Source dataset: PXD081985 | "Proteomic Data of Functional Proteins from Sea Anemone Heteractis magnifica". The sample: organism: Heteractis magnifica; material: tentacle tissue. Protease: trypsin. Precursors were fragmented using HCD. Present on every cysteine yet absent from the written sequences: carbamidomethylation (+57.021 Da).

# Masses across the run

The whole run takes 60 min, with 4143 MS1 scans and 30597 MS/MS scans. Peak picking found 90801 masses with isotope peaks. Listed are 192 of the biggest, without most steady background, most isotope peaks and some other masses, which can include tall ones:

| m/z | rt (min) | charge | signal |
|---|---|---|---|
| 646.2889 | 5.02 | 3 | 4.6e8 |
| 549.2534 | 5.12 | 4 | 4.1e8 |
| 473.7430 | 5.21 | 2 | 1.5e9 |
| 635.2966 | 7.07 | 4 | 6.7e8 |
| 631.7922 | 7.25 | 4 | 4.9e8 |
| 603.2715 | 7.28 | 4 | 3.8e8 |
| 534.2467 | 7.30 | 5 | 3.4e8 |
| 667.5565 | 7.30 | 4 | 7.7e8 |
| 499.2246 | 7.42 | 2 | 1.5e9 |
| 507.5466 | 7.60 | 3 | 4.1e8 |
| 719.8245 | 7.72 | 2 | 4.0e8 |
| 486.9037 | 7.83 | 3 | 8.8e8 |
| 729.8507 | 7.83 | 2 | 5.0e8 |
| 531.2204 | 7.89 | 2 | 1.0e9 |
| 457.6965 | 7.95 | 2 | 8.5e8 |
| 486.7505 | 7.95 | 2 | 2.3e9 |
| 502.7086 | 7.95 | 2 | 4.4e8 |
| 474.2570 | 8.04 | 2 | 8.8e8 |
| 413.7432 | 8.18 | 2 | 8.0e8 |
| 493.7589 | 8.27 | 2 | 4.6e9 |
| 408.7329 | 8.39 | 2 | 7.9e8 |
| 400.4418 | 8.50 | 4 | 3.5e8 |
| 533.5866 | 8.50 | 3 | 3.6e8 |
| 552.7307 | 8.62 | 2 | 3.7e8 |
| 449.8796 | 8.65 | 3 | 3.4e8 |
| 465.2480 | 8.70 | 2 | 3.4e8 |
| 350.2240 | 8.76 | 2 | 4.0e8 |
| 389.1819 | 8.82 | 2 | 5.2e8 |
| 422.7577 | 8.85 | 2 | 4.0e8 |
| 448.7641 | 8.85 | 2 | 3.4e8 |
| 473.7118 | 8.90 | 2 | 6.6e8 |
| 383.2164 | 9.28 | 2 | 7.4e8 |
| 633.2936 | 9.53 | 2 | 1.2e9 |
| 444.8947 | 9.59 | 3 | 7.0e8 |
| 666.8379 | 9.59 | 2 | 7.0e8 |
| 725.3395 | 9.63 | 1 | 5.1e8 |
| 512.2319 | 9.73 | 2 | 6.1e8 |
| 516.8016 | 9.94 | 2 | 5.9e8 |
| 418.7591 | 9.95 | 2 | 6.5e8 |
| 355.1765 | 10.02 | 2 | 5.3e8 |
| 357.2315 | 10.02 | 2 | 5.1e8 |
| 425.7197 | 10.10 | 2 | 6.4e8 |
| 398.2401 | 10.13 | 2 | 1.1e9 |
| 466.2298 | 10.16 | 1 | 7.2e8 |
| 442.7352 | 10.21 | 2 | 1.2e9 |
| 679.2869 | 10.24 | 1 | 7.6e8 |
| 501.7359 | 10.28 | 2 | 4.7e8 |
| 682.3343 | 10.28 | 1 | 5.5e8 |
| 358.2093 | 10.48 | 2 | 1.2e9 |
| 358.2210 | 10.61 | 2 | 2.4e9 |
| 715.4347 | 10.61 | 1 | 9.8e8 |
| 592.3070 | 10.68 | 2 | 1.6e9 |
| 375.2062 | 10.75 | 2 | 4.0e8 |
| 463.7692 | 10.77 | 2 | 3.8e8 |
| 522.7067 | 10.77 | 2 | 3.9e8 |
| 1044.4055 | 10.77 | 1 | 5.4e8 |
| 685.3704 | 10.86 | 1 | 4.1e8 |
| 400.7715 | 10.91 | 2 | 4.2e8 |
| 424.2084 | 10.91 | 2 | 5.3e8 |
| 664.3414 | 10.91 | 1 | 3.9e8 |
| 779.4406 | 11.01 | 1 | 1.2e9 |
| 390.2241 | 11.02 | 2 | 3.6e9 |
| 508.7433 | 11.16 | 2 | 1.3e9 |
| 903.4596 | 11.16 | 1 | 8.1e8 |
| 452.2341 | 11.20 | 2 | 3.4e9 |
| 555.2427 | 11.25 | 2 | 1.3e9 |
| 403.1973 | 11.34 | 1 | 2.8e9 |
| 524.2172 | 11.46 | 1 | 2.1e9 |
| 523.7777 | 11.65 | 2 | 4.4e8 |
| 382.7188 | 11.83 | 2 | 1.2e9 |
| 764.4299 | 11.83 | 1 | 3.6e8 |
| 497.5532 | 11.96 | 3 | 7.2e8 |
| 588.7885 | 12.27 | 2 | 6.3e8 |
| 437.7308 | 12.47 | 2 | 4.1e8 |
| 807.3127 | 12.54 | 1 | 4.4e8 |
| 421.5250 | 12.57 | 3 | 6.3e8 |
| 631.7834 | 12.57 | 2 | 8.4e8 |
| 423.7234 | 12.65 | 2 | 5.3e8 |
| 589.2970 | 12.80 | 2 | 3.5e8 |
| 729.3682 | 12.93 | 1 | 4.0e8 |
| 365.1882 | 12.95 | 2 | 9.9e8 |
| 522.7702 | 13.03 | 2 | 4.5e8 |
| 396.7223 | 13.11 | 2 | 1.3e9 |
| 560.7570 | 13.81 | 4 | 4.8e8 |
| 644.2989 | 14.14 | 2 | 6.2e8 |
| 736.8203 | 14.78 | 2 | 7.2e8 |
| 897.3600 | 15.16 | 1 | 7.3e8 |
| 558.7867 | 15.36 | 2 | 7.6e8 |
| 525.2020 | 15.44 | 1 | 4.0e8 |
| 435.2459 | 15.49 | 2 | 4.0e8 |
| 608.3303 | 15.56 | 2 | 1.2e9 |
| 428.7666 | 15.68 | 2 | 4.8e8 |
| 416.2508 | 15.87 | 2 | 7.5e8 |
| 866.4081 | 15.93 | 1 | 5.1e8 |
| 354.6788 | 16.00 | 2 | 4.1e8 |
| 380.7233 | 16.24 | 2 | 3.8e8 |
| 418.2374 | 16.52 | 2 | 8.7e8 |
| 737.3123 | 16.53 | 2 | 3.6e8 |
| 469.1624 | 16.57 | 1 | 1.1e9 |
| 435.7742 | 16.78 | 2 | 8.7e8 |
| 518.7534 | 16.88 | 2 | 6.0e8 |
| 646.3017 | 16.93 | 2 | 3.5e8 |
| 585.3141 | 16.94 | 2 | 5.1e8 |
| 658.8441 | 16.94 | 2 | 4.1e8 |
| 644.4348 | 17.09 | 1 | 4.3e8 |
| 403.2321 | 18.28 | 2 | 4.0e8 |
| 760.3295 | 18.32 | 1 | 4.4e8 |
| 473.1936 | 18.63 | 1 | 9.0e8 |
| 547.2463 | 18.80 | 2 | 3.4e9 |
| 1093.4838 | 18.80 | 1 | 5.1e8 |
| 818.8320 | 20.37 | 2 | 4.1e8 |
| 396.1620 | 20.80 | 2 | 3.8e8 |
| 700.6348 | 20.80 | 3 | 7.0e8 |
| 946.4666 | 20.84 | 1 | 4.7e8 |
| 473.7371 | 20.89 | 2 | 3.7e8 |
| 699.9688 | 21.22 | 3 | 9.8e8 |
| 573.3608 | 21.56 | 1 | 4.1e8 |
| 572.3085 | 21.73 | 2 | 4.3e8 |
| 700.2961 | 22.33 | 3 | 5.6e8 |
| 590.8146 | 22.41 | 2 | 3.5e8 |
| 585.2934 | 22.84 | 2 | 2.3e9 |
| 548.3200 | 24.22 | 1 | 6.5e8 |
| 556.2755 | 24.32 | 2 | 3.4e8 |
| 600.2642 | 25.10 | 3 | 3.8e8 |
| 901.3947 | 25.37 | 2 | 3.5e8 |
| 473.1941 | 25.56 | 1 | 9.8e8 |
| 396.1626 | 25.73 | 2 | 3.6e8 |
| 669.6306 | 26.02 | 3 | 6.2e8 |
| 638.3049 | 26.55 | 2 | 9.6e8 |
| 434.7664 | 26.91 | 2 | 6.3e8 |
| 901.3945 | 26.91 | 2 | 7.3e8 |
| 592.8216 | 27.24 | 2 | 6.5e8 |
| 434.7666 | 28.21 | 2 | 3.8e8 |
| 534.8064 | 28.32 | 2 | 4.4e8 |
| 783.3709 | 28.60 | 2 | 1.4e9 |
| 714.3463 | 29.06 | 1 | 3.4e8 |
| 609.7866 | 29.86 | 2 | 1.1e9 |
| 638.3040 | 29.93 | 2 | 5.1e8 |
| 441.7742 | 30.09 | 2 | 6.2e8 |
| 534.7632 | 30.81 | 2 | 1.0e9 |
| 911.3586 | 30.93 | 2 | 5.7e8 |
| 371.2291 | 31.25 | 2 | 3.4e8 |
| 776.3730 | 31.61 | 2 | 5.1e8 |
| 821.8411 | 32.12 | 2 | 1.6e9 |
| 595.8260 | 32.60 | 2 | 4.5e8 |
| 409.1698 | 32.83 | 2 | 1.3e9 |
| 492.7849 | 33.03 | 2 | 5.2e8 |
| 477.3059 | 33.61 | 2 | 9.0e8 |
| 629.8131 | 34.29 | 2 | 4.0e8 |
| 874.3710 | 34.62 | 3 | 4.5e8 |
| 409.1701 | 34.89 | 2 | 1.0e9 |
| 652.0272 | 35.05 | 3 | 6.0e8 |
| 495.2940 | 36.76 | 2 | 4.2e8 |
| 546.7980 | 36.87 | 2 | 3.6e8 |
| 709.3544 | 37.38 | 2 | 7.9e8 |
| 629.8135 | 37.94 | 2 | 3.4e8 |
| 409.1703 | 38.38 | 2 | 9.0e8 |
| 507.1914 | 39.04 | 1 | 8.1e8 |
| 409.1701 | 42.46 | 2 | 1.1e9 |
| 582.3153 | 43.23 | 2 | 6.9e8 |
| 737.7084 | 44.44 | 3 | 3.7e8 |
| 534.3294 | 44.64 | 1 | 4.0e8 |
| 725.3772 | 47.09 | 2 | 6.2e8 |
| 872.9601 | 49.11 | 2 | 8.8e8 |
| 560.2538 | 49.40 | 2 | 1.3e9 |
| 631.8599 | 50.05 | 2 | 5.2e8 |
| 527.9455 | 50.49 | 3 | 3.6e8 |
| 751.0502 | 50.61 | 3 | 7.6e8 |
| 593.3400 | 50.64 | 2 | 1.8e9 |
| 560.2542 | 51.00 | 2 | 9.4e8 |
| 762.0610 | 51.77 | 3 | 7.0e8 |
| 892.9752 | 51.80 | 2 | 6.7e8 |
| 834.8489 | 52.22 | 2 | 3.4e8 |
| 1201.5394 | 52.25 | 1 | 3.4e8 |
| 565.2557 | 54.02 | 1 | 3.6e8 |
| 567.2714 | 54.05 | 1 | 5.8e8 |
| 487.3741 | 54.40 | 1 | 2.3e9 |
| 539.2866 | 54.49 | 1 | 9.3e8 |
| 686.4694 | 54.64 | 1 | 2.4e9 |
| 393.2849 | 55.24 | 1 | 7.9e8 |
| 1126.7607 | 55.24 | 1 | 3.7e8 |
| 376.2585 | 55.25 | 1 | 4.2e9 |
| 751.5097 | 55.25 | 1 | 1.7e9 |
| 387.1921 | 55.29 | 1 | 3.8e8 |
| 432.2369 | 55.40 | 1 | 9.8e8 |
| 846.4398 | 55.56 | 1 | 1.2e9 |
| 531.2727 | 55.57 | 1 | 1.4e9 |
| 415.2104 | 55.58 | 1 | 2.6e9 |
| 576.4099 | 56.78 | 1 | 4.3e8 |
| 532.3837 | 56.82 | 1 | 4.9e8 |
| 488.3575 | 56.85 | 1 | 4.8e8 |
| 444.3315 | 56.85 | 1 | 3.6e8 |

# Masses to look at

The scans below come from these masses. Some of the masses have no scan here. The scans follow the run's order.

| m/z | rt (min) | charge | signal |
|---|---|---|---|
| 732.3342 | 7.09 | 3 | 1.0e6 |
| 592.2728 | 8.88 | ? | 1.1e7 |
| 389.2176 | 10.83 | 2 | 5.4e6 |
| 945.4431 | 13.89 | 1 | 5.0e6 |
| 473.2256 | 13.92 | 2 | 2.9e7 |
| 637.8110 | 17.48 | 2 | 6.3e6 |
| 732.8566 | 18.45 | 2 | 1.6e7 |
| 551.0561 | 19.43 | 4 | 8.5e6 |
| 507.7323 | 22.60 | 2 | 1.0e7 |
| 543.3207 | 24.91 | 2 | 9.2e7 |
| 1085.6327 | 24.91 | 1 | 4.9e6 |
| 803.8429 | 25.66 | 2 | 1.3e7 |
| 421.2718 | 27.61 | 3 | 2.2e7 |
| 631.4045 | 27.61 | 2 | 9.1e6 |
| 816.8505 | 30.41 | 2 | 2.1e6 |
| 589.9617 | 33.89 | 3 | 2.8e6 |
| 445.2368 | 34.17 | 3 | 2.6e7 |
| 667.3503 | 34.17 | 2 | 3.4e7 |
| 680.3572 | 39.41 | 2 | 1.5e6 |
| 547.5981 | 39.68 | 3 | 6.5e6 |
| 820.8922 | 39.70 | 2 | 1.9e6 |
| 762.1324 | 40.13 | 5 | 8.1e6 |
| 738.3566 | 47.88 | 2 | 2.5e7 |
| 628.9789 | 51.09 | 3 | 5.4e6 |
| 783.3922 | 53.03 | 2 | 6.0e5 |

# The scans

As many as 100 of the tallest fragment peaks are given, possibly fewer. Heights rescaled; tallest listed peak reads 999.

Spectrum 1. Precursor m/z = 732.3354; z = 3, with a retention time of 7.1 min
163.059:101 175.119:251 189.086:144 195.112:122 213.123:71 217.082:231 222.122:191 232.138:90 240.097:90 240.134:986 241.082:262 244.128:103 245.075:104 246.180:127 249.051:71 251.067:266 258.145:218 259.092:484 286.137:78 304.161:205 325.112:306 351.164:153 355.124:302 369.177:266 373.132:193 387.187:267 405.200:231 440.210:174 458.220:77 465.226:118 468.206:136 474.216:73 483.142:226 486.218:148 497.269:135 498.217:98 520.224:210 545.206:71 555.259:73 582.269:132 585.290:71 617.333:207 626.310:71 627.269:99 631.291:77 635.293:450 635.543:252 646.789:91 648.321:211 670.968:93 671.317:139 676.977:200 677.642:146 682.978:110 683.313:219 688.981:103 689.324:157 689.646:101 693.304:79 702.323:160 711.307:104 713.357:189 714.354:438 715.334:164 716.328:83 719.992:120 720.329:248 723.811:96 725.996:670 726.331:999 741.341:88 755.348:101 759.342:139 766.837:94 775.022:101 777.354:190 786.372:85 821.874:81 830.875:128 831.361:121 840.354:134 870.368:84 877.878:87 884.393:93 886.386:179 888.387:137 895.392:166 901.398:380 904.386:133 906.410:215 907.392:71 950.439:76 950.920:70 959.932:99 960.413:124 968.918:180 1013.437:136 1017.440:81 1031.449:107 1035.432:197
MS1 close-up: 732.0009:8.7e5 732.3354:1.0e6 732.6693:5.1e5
Shortlist: no peptide assigned

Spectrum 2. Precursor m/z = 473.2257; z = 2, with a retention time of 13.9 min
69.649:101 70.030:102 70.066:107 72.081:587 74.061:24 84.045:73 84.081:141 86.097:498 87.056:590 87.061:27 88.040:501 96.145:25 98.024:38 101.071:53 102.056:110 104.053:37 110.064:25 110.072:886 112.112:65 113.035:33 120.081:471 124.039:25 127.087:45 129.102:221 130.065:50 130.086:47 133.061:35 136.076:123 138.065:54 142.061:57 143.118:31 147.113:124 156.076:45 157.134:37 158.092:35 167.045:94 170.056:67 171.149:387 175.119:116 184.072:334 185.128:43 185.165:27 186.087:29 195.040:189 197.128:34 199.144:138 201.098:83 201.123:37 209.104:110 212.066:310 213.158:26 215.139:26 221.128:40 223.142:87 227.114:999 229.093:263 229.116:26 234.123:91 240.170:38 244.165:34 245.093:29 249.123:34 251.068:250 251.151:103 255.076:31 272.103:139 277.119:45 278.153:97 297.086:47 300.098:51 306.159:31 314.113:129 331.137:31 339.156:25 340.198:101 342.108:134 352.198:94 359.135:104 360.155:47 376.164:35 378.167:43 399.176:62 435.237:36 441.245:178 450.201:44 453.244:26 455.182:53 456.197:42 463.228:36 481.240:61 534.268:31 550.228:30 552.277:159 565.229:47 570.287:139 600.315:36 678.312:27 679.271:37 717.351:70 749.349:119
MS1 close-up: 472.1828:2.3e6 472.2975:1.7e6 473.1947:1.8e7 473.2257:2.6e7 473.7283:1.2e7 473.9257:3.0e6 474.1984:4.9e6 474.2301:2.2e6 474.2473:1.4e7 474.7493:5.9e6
Shortlist:
#1 NNFETLHA [near certain]
Peak assignments: 227.114 (y2); 340.198 (y3); 441.245 (y4); 221.128 (y4^2); 570.287 (y5); 717.351 (y6); 229.093 (b2); 376.164 (b3); 209.104 (y2-18); 552.277 (y5-18); 212.066 (b2-17); 359.135 (b3-17); 87.056 (a1); 201.098 (a2); 197.128 (internal TL-18); 215.139 (internal TL); 249.123 (internal FE-28); 251.151 (internal LH); 277.119 (internal FE); 352.198 (internal TLH); 360.155 (internal FET-18); 378.167 (internal FET); 481.240 (internal ETLH); 74.061 (immonium T); 84.045 (immonium E-18); 86.097 (immonium L/I); 102.056 (immonium E); 110.072 (immonium H); 120.081 (immonium F)

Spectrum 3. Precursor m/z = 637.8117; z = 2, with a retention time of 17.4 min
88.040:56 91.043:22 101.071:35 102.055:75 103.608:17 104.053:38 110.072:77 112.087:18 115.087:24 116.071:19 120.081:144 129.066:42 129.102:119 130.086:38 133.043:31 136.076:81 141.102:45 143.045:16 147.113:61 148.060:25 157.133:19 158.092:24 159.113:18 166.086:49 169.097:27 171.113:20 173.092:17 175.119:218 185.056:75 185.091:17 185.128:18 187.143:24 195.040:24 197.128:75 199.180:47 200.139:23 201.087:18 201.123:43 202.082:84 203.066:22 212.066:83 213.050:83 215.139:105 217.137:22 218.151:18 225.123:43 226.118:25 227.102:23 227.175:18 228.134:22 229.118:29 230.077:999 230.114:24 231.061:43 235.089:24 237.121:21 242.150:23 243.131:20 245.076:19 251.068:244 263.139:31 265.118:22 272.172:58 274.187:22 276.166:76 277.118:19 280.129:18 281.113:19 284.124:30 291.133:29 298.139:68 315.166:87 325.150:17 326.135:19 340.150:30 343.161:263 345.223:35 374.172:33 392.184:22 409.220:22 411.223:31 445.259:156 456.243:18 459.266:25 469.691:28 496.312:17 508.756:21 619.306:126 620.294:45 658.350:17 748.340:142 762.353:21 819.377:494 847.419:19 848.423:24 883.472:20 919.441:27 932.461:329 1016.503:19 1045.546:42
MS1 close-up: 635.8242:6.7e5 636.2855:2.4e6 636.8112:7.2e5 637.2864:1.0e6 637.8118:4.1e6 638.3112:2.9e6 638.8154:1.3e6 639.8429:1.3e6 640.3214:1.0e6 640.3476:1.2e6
Shortlist:
#1 DNIIAECNAVR [near certain]
Peak assignments: 175.119 (y1); 274.187 (y2); 345.223 (y3); 459.266 (y4); 748.340 (y6); 819.377 (y7); 932.461 (y8); 1045.546 (y9); 230.077 (b2); 343.161 (b3); 456.243 (b4); 158.092 (y1-17); 212.066 (b2-18); 213.050 (b2-17); 325.150 (b3-18); 326.135 (b3-17); 88.040 (a1); 202.082 (a2); 315.166 (a3); 157.133 (internal IA-28); 171.113 (internal AV); 173.092 (internal AE-28); 185.128 (internal IA); 199.180 (internal II-28); 200.139 (internal NI-28); 201.087 (internal AE); 227.175 (internal II); 228.134 (internal NI); 102.055 (immonium E); 112.087 (immonium R-17); 133.043 (immonium C(cam))

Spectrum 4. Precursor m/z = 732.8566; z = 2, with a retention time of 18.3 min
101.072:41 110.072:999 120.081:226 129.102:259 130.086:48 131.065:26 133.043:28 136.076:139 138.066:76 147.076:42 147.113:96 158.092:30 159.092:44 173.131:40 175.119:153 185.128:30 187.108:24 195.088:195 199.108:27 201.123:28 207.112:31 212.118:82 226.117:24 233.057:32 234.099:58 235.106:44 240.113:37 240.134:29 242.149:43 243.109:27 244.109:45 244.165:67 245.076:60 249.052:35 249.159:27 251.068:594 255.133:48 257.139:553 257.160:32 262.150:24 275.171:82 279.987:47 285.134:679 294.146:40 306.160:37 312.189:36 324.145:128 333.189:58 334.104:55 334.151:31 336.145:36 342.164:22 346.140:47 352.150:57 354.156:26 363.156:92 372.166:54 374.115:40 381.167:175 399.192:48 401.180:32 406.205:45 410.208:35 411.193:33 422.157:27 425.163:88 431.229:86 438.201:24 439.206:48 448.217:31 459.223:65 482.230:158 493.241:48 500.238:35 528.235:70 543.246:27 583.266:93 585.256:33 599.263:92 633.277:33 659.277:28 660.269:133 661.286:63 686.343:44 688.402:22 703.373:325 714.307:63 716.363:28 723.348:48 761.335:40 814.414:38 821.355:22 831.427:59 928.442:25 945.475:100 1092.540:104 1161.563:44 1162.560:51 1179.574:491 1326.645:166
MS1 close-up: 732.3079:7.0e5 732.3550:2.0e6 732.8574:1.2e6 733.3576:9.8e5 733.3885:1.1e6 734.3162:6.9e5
Shortlist:
#1 HFSFNNPLSGSTR picked at isotope +1 [near certain]
Peak assignments: 175.119 (y1); 831.427 (y8); 945.475 (y9); 1092.540 (y10); 1179.574 (y11); 1326.645 (y12); 285.134 (b2); 372.166 (b3); 633.277 (b5); 158.092 (y1-17); 928.442 (y9-17); 1161.563 (y11-18); 354.156 (b3-18); 257.139 (a2); 723.348 (precursor-18^2); 201.123 (internal LS); 207.112 (internal FS-28); 235.106 (internal FS); 110.072 (immonium H); 120.081 (immonium F); 1162.560 (y11-18 M+1)

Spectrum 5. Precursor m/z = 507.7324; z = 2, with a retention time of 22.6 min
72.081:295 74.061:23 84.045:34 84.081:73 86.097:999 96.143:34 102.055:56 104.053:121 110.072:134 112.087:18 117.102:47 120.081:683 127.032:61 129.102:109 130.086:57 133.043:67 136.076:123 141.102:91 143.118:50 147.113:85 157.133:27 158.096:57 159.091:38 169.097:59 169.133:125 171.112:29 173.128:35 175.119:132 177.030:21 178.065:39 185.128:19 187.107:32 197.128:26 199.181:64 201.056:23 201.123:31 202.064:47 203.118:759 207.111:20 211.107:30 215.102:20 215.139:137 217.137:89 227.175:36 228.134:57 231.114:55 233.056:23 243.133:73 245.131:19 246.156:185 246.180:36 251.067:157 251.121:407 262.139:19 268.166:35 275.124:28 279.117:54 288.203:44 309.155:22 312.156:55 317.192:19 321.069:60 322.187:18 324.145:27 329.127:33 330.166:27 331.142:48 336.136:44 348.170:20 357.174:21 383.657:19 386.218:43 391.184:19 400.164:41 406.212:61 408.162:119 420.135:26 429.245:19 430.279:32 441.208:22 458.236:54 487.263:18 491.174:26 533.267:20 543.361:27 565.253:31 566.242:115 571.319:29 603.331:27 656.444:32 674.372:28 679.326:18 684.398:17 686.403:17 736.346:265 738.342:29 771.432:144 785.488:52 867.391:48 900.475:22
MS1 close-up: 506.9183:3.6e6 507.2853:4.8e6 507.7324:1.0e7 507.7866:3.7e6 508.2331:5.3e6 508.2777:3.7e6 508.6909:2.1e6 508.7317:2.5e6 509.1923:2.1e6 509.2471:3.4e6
Shortlist:
#1 FMGICCVK [very likely]
Peak assignments: 147.113 (y1); 246.180 (y2); 406.212 (y3); 566.242 (y4); 679.326 (y5); 736.346 (y6); 867.391 (y7); 279.117 (b2); 336.136 (b3); 129.102 (y1-18); 130.086 (y1-17); 251.121 (a2); 143.118 (internal GI-28); 171.112 (internal GI); 321.069 (internal CC); 331.142 (internal GIC); 420.135 (internal CCV); 491.174 (internal GICC); 72.081 (immonium V); 84.081 (immonium K-17); 86.097 (immonium L/I); 104.053 (immonium M); 120.081 (immonium F); 133.043 (immonium C(cam))

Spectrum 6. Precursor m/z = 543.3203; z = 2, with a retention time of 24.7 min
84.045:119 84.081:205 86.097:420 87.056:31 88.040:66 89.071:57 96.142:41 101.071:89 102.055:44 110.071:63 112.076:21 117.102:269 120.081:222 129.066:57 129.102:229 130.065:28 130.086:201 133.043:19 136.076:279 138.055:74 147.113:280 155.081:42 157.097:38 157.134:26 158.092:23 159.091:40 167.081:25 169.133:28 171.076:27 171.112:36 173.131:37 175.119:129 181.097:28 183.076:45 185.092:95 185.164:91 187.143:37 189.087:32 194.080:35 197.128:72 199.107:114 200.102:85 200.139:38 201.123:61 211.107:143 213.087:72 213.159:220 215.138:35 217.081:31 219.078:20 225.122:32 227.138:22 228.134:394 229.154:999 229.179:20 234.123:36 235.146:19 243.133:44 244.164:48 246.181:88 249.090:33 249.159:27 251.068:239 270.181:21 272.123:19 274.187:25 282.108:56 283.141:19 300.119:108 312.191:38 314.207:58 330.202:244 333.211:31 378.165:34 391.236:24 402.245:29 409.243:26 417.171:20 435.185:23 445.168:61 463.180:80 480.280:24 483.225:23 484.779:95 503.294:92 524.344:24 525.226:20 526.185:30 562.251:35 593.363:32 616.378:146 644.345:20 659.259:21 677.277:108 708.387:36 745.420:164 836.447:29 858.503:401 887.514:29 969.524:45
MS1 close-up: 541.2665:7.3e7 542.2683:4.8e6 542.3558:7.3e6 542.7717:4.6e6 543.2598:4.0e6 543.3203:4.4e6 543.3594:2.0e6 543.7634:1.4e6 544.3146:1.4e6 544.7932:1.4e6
Shortlist:
#1 VQLELTQVR [near certain]
Peak assignments: 175.119 (y1); 274.187 (y2); 402.245 (y3); 503.294 (y4); 616.378 (y5); 745.420 (y6); 858.503 (y7); 228.134 (b2); 158.092 (y1-17); 484.779 (y8-18^2); 211.107 (b2-17); 200.139 (a2); 84.045 (immonium E-18); 86.097 (immonium L/I); 101.071 (immonium Q); 102.055 (immonium E)

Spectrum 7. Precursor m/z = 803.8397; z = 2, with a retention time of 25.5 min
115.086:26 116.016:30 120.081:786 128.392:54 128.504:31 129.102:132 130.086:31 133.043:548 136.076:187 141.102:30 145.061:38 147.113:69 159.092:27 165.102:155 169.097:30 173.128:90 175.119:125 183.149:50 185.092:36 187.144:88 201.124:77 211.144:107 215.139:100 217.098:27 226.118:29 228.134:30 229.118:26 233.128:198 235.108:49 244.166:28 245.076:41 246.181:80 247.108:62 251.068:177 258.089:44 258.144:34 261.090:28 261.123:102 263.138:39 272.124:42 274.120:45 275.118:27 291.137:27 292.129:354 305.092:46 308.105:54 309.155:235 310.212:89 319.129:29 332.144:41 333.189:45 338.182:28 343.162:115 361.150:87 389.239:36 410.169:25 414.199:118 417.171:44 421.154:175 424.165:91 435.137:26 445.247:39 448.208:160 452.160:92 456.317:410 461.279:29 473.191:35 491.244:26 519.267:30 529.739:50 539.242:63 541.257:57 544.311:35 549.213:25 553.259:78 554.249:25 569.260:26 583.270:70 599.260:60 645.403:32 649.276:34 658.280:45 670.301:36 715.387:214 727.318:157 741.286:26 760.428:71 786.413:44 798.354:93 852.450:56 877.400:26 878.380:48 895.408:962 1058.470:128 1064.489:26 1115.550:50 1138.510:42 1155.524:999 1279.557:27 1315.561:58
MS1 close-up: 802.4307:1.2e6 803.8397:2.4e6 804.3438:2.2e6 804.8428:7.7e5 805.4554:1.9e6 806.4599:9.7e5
Shortlist:
#1 SGFCPYPAGATCYR [near certain]
Peak assignments: 175.119 (y1); 338.182 (y2); 599.260 (y4); 670.301 (y5); 727.318 (y6); 798.354 (y7); 895.408 (y8); 448.208 (y8^2); 1058.470 (y9); 529.739 (y9^2); 1155.524 (y10); 1315.561 (y11); 658.280 (y11^2); 145.061 (b2); 292.129 (b3); 452.160 (b4); 549.213 (b5); 877.400 (y8-18); 878.380 (y8-17); 569.260 (y10-18^2); 649.276 (y11-18^2); 274.120 (b3-18); 424.165 (a4); 141.102 (internal PA-28); 169.097 (internal PA); 226.118 (internal PAG); 233.128 (internal PY-28); 258.089 (internal CP); 261.123 (internal PY); 308.105 (internal FC); 421.154 (internal CPY); 120.081 (immonium F); 133.043 (immonium C(cam)); 136.076 (immonium Y)

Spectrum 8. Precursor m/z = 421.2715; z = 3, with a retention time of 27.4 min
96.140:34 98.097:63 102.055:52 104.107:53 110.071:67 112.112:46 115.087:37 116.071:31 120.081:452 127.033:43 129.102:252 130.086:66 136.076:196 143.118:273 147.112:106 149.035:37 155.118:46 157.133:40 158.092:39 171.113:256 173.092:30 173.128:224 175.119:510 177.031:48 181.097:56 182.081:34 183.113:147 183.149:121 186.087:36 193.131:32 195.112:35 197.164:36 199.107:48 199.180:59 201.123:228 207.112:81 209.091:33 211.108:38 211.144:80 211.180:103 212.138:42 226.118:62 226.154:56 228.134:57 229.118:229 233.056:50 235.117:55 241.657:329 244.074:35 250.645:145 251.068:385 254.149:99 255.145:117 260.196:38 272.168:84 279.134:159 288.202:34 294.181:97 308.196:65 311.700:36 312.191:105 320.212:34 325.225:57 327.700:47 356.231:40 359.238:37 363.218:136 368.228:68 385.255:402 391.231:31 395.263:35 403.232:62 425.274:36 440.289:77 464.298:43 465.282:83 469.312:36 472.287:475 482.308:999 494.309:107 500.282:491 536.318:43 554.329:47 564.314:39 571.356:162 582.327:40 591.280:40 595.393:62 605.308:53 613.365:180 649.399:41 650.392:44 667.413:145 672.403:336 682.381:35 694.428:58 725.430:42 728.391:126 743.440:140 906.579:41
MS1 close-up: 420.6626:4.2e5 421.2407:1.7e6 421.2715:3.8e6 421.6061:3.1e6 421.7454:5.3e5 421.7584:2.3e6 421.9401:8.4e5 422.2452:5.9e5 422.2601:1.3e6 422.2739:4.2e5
Shortlist:
#1 LNKPTLLPPIR [near certain]
Peak assignments: 175.119 (y1); 288.202 (y2); 385.255 (y3); 193.131 (y3^2); 482.308 (y4); 241.657 (y4^2); 595.393 (y5); 906.579 (y8); 228.134 (b2); 356.231 (b3); 554.329 (b5); 667.413 (b6); 158.092 (y1-17); 368.228 (y3-17); 464.298 (y4-18); 465.282 (y4-17); 211.108 (b2-17); 536.318 (b5-18); 649.399 (b6-18); 650.392 (b6-17); 294.181 (internal PTL-18); 308.196 (internal LPP); 312.191 (internal PTL); 425.274 (internal PTLL); 440.289 (internal KPTL)

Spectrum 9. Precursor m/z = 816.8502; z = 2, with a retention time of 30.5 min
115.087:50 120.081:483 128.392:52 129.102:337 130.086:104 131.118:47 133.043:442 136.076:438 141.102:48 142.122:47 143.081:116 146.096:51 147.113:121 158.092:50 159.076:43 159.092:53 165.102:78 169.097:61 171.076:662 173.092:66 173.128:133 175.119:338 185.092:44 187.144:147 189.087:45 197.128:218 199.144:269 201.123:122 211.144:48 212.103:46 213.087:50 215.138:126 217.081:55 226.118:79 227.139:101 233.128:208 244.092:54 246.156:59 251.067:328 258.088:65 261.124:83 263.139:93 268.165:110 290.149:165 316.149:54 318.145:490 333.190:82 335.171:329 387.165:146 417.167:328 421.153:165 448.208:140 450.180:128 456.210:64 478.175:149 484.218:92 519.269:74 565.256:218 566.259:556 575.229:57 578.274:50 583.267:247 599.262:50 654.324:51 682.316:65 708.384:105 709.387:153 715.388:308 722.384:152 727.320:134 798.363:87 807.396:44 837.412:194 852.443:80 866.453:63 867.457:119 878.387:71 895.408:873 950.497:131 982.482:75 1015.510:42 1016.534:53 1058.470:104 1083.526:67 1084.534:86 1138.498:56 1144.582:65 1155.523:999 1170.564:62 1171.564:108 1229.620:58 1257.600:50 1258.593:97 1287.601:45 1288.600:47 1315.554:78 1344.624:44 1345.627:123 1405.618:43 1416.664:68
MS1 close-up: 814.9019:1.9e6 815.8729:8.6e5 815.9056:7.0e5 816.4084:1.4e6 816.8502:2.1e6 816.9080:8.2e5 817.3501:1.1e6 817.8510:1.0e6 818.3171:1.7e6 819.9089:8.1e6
Against scan 7, the neutral mass is about 26.02 Da heavier. Shared peaks include scan 7's y4, y6, y7, y8, y8^2, y9, y10 and y11. Shifted by that mass: scan 7's b2 to 171.076, b3 to 318.145, b4 to 478.175, b5 to 575.229.
Shortlist:
#1 (+26.02)-SGFCPYPAGATCYR [very likely]
Peak assignments: 175.119 (y1); 599.262 (y4); 727.320 (y6); 798.363 (y7); 895.408 (y8); 448.208 (y8^2); 1058.470 (y9); 1155.523 (y10); 1315.554 (y11); 171.076 (b2); 318.145 (b3); 478.175 (b4); 575.229 (b5); 158.092 (y1-17); 878.387 (y8-17); 1138.498 (y10-17); 143.081 (a2); 290.149 (a3); 450.180 (a4); 226.118 (internal PAG); 421.153 (internal CPY); 120.081 (immonium F); 133.043 (immonium C(cam)); 136.076 (immonium Y)

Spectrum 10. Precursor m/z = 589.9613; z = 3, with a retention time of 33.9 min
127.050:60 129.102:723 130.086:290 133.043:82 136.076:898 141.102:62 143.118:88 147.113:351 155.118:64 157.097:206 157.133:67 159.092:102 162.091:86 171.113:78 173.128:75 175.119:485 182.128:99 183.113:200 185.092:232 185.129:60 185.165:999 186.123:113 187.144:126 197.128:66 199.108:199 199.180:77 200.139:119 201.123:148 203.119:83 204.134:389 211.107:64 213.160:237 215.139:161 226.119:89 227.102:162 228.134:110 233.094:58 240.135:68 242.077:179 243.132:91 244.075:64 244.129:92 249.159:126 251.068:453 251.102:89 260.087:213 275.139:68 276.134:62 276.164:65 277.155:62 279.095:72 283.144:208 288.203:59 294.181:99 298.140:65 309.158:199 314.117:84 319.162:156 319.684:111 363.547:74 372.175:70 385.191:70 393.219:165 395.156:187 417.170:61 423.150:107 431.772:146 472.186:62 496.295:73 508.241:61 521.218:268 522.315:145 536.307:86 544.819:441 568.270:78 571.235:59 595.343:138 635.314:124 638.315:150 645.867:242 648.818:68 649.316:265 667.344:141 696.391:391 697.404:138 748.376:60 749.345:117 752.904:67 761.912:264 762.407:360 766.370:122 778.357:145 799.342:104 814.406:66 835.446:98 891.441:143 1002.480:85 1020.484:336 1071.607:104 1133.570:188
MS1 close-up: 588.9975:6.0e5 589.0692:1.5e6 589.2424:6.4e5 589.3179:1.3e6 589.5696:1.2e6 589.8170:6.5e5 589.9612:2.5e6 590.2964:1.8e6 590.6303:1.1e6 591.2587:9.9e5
Shortlist:
#1 IVGSDYLEEIKSDDGK [near certain]
Peak assignments: 147.113 (y1); 204.134 (y2); 319.162 (y3); 521.218 (y5); 649.316 (y6); 762.407 (y7); 891.441 (y8); 1020.484 (y9); 1133.570 (y10); 648.818 (y11^2); 778.357 (y14^2); 213.160 (b2); 748.376 (b7); 129.102 (y1-18); 130.086 (y1-17); 186.123 (y2-18); 1002.480 (y9-18); 185.165 (a2); 226.119 (internal VGS-18); 242.077 (internal GSD-18); 244.129 (internal VGS); 260.087 (internal GSD); 372.175 (internal LEE); 423.150 (internal GSDY); 136.076 (immonium Y)

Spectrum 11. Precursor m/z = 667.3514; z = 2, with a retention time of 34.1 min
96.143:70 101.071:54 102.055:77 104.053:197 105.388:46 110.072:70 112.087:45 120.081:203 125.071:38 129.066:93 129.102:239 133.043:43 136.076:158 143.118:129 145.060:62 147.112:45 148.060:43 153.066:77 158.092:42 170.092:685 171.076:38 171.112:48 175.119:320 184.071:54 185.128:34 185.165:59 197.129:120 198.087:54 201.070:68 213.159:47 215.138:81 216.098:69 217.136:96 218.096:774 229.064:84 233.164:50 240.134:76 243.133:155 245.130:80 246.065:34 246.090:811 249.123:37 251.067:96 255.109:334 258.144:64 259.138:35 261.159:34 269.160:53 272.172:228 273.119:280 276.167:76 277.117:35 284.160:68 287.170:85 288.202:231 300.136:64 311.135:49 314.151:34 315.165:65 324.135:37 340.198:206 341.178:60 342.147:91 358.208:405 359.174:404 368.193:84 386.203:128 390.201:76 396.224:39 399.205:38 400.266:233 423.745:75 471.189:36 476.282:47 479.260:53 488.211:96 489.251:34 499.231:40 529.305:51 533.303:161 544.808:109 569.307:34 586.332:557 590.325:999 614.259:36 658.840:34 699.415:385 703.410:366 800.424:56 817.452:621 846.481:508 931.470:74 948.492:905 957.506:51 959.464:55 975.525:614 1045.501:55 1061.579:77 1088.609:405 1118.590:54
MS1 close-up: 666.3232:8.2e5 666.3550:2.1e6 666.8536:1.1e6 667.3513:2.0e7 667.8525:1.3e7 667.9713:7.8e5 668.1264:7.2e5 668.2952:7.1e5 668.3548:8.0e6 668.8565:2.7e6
Shortlist:
#1 AGSGIMNLGGSLTR [near certain]
Peak assignments: 175.119 (y1); 276.167 (y2); 476.282 (y4); 533.303 (y5); 590.325 (y6); 703.410 (y7); 817.452 (y8); 948.492 (y9); 1061.579 (y10); 1118.590 (y11); 129.066 (b2); 216.098 (b3); 273.119 (b4); 386.203 (b5); 158.092 (y1-17); 259.138 (y2-17); 800.424 (y8-17); 931.470 (y9-17); 198.087 (b3-18); 255.109 (b4-18); 368.193 (b5-18); 499.231 (b6-18); 614.259 (b7-17); 101.071 (a2); 358.208 (a5); 658.840 (precursor-17^2); 240.134 (internal SGI-18); 258.144 (internal SGI); 315.165 (internal GSGI); 359.174 (internal IMN); 104.053 (immonium M); 112.087 (immonium R-17)

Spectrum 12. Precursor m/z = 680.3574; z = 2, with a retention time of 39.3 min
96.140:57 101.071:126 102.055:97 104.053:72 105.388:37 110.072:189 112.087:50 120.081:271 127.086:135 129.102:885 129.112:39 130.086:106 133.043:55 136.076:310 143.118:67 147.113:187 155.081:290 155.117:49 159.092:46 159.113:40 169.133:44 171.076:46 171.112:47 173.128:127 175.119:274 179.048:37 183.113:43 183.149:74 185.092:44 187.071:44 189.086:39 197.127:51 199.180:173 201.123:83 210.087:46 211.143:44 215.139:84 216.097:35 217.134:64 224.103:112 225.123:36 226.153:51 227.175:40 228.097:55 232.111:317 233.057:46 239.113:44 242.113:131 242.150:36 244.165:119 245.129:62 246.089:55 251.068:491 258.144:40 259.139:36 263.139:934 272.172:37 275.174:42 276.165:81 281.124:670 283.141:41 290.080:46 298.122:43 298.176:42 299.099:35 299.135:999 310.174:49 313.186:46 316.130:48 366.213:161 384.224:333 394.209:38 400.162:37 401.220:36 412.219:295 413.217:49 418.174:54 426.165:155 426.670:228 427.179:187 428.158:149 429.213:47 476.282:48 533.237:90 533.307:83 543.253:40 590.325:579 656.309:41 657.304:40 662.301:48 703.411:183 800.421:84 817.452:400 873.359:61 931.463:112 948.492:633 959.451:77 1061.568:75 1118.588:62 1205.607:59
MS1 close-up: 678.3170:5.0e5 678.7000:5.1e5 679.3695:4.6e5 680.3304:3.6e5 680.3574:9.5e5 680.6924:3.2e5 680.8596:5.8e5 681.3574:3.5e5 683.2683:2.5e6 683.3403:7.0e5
Against scan 11, this peptide measures about 26.01 Da heavier. The peaks in common include that scan's y4, y5, y6, y7, y8, y9, y10 and y11. Shifted by that mass: scan 11's b2 to 155.081, b3 to 242.113, b4 to 299.135, b5 to 412.219.
Shortlist:
#1 (+26.02)-AGSGIMNLGGSLTR [very likely]
Peak assignments: 175.119 (y1); 276.165 (y2); 476.282 (y4); 533.307 (y5); 590.325 (y6); 703.411 (y7); 817.452 (y8); 948.492 (y9); 1061.568 (y10); 1118.588 (y11); 155.081 (b2); 242.113 (b3); 299.135 (b4); 412.219 (b5); 543.253 (b6); 657.304 (b7); 259.139 (y2-17); 800.421 (y8-17); 931.463 (y9-17); 224.103 (b3-18); 281.124 (b4-18); 394.209 (b5-18); 127.086 (a2); 384.224 (a5); 143.118 (internal GI-28); 171.112 (internal GI); 173.128 (internal SL-28); 183.113 (internal SL-18); 197.127 (internal LT-18); 201.123 (internal SL); 215.139 (internal LT); 245.129 (internal IM); 246.089 (internal MN); 258.144 (internal SGI); 104.053 (immonium M); 112.087 (immonium R-17); 129.112 (immonium R)

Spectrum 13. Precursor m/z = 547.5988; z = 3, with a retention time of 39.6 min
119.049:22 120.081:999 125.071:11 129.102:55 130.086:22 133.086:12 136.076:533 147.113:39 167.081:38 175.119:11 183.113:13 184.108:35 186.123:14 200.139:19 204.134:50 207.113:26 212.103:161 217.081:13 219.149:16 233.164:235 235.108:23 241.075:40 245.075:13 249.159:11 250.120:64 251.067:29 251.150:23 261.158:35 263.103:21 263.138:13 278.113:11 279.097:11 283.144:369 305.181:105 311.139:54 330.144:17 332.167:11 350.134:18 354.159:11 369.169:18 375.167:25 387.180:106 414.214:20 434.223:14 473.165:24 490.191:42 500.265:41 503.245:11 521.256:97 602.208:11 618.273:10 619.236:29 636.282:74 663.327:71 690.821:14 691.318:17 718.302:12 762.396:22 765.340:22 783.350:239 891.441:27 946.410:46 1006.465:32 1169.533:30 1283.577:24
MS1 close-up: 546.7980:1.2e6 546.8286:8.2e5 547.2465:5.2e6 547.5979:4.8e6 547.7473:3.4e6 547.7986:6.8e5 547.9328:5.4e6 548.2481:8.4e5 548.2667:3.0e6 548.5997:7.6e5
Shortlist:
#1 GSFPRFYFDSETGK picked at isotope +3 [very likely]
Peak assignments: 147.113 (y1); 204.134 (y2); 305.181 (y3); 434.223 (y4); 521.256 (y5); 636.282 (y6); 783.350 (y7); 946.410 (y8); 129.102 (y1-18); 130.086 (y1-17); 186.123 (y2-18); 503.245 (y5-18); 618.273 (y6-18); 765.340 (y7-18); 207.113 (internal SF-28); 217.081 (internal SE); 235.108 (internal SF); 263.103 (internal FD); 283.144 (internal FY-28); 311.139 (internal FY); 350.134 (internal FDS); 120.081 (immonium F); 136.076 (immonium Y)

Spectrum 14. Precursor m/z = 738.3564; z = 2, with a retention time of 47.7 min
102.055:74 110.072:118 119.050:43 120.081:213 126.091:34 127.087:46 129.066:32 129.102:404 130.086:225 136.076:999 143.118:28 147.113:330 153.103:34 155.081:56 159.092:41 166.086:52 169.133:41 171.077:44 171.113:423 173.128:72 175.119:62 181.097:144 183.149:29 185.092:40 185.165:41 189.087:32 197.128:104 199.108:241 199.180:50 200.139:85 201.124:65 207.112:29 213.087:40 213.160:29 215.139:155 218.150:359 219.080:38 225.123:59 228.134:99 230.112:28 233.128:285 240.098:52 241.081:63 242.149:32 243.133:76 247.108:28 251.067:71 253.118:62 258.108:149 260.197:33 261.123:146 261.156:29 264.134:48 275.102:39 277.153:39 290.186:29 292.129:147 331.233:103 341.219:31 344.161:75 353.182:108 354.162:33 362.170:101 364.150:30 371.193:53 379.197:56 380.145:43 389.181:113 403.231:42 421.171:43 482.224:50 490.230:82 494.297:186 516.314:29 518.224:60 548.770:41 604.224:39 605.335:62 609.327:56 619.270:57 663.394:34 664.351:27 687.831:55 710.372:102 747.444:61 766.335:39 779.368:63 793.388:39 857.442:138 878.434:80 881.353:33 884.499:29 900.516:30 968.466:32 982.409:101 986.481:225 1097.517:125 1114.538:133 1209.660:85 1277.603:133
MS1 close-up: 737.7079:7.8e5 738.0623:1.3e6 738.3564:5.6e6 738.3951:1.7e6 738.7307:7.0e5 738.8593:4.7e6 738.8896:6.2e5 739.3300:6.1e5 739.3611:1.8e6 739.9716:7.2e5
Shortlist:
#1 TPYQEFTDYLAK [near certain]
Peak assignments: 147.113 (y1); 218.150 (y2); 331.233 (y3); 494.297 (y4); 609.327 (y5); 710.372 (y6); 857.442 (y7); 986.481 (y8); 1114.538 (y9); 1277.603 (y10); 687.831 (y11^2); 199.108 (b2); 362.170 (b3); 490.230 (b4); 619.270 (b5); 766.335 (b6); 982.409 (b8); 129.102 (y1-18); 130.086 (y1-17); 200.139 (y2-18); 201.124 (y2-17); 968.466 (y8-18); 1097.517 (y9-17); 548.770 (y9-18^2); 181.097 (b2-18); 344.161 (b3-18); 171.113 (a2); 230.112 (internal QE-28); 233.128 (internal PY-28); 240.098 (internal QE-18); 258.108 (internal QE); 261.123 (internal PY); 264.134 (internal YQ-28); 277.153 (internal YL); 292.129 (internal YQ); 364.150 (internal FTD); 380.145 (internal TDY); 389.181 (internal PYQ); 421.171 (internal YQE); 518.224 (internal PYQE); 102.055 (immonium E); 120.081 (immonium F); 136.076 (immonium Y)

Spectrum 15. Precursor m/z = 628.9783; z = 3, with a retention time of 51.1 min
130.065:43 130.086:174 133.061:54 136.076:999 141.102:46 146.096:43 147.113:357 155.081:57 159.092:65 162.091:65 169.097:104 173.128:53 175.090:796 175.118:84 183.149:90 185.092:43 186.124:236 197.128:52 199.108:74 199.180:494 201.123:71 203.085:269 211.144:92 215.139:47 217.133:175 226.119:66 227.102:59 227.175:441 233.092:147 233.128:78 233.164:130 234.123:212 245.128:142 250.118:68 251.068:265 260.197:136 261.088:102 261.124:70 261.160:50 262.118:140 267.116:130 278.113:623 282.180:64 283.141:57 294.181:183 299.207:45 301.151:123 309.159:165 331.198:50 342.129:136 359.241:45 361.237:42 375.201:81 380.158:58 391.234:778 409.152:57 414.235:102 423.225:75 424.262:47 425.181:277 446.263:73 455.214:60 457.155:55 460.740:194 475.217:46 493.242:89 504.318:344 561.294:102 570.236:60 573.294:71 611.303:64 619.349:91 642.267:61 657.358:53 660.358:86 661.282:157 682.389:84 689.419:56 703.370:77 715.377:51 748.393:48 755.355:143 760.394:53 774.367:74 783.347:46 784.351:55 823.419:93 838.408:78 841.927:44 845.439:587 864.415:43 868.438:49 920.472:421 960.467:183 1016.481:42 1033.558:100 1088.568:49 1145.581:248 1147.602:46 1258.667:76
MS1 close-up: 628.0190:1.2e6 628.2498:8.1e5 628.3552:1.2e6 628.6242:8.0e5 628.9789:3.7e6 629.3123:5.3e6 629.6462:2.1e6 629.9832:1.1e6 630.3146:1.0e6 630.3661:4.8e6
Shortlist:
#1 AM(+15.99)FNFLGKDPEDLPFK [near certain]
Peak assignments: 147.113 (y1); 294.181 (y2); 391.234 (y3); 504.318 (y4); 619.349 (y5); 748.393 (y6); 845.439 (y7); 423.225 (y7^2); 960.467 (y8); 1088.568 (y9); 1145.581 (y10); 573.294 (y10^2); 1258.667 (y11); 703.370 (y12^2); 760.394 (y13^2); 130.086 (y1-17); 155.081 (b2-64); 299.207 (internal LGK); 301.151 (internal GKD); 342.129 (internal DPE); 375.201 (internal NFL); 409.152 (internal M(+15.99)FN); 414.235 (internal LGKD); 455.214 (internal PEDL); 457.155 (internal DPED)

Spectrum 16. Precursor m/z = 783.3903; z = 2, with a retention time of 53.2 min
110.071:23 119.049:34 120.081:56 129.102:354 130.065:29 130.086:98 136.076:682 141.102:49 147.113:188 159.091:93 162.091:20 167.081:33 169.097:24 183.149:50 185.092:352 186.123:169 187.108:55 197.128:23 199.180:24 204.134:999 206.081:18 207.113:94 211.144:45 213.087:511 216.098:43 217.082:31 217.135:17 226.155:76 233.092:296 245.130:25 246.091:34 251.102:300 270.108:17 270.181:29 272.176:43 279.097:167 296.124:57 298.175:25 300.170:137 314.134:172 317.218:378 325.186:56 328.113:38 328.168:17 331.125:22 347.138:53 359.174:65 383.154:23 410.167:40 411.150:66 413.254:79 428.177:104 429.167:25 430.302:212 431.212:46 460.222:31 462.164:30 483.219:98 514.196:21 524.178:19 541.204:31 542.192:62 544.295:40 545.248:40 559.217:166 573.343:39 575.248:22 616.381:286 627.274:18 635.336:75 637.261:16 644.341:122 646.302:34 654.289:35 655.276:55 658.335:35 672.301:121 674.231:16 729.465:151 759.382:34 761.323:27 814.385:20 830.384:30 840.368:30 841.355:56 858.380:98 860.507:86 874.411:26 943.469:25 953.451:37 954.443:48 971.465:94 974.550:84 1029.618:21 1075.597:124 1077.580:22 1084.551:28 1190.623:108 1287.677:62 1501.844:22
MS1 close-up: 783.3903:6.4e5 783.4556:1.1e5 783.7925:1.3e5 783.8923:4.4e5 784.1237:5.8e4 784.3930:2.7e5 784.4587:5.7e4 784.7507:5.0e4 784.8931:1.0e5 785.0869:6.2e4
Shortlist:
#1 YDPDTNMIWLIGK [near certain]
Peak assignments: 147.113 (y1); 204.134 (y2); 317.218 (y3); 430.302 (y4); 616.381 (y5); 729.465 (y6); 860.507 (y7); 974.550 (y8); 1075.597 (y9); 1190.623 (y10); 1287.677 (y11); 644.341 (y11^2); 279.097 (b2); 129.102 (y1-18); 130.086 (y1-17); 186.123 (y2-18); 187.108 (y2-17); 635.336 (y11-18^2); 251.102 (a2); 185.092 (internal DP-28); 213.087 (internal DP); 216.098 (internal TN); 217.082 (internal DT); 217.135 (internal MI-28); 245.130 (internal MI); 246.091 (internal NM); 272.176 (internal IW-28); 296.124 (internal PDT-18); 300.170 (internal IW); 314.134 (internal PDT); 328.113 (internal DPD); 331.125 (internal DTN); 347.138 (internal TNM); 359.174 (internal NMI); 413.254 (internal IWL); 428.177 (internal PDTN); 431.212 (internal MIW); 460.222 (internal TNMI); 462.164 (internal DTNM); 544.295 (internal MIWL); 559.217 (internal PDTNM); 672.301 (internal PDTNMI); 136.076 (immonium Y); 159.091 (immonium W)

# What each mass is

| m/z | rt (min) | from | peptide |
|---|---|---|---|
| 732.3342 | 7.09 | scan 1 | unlabelled |
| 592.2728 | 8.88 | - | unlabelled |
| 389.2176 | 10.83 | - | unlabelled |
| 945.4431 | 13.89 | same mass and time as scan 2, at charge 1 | NNFETLHA |
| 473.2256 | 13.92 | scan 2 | NNFETLHA |
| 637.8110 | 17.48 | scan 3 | DNIIAECNAVR |
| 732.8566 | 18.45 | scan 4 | HFSFNNPLSGSTR picked at isotope +1 |
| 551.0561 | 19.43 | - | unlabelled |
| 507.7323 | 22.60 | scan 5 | FMGICCVK |
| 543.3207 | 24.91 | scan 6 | VQLELTQVR |
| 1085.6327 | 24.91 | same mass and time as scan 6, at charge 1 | VQLELTQVR |
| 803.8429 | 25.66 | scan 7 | SGFCPYPAGATCYR |
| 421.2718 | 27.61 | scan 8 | LNKPTLLPPIR |
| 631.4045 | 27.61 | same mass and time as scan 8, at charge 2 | LNKPTLLPPIR |
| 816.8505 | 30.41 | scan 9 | (+26.02)-SGFCPYPAGATCYR |
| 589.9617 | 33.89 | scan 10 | IVGSDYLEEIKSDDGK |
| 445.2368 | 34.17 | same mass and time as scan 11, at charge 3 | AGSGIMNLGGSLTR |
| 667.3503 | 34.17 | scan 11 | AGSGIMNLGGSLTR |
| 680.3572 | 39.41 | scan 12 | (+26.02)-AGSGIMNLGGSLTR |
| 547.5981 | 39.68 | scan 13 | GSFPRFYFDSETGK picked at isotope +3 |
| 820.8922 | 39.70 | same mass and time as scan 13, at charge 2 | GSFPRFYFDSETGK picked at isotope +3 |
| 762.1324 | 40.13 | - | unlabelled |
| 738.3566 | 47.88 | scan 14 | TPYQEFTDYLAK |
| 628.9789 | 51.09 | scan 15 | AM(+15.99)FNFLGKDPEDLPFK |
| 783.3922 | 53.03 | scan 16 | YDPDTNMIWLIGK |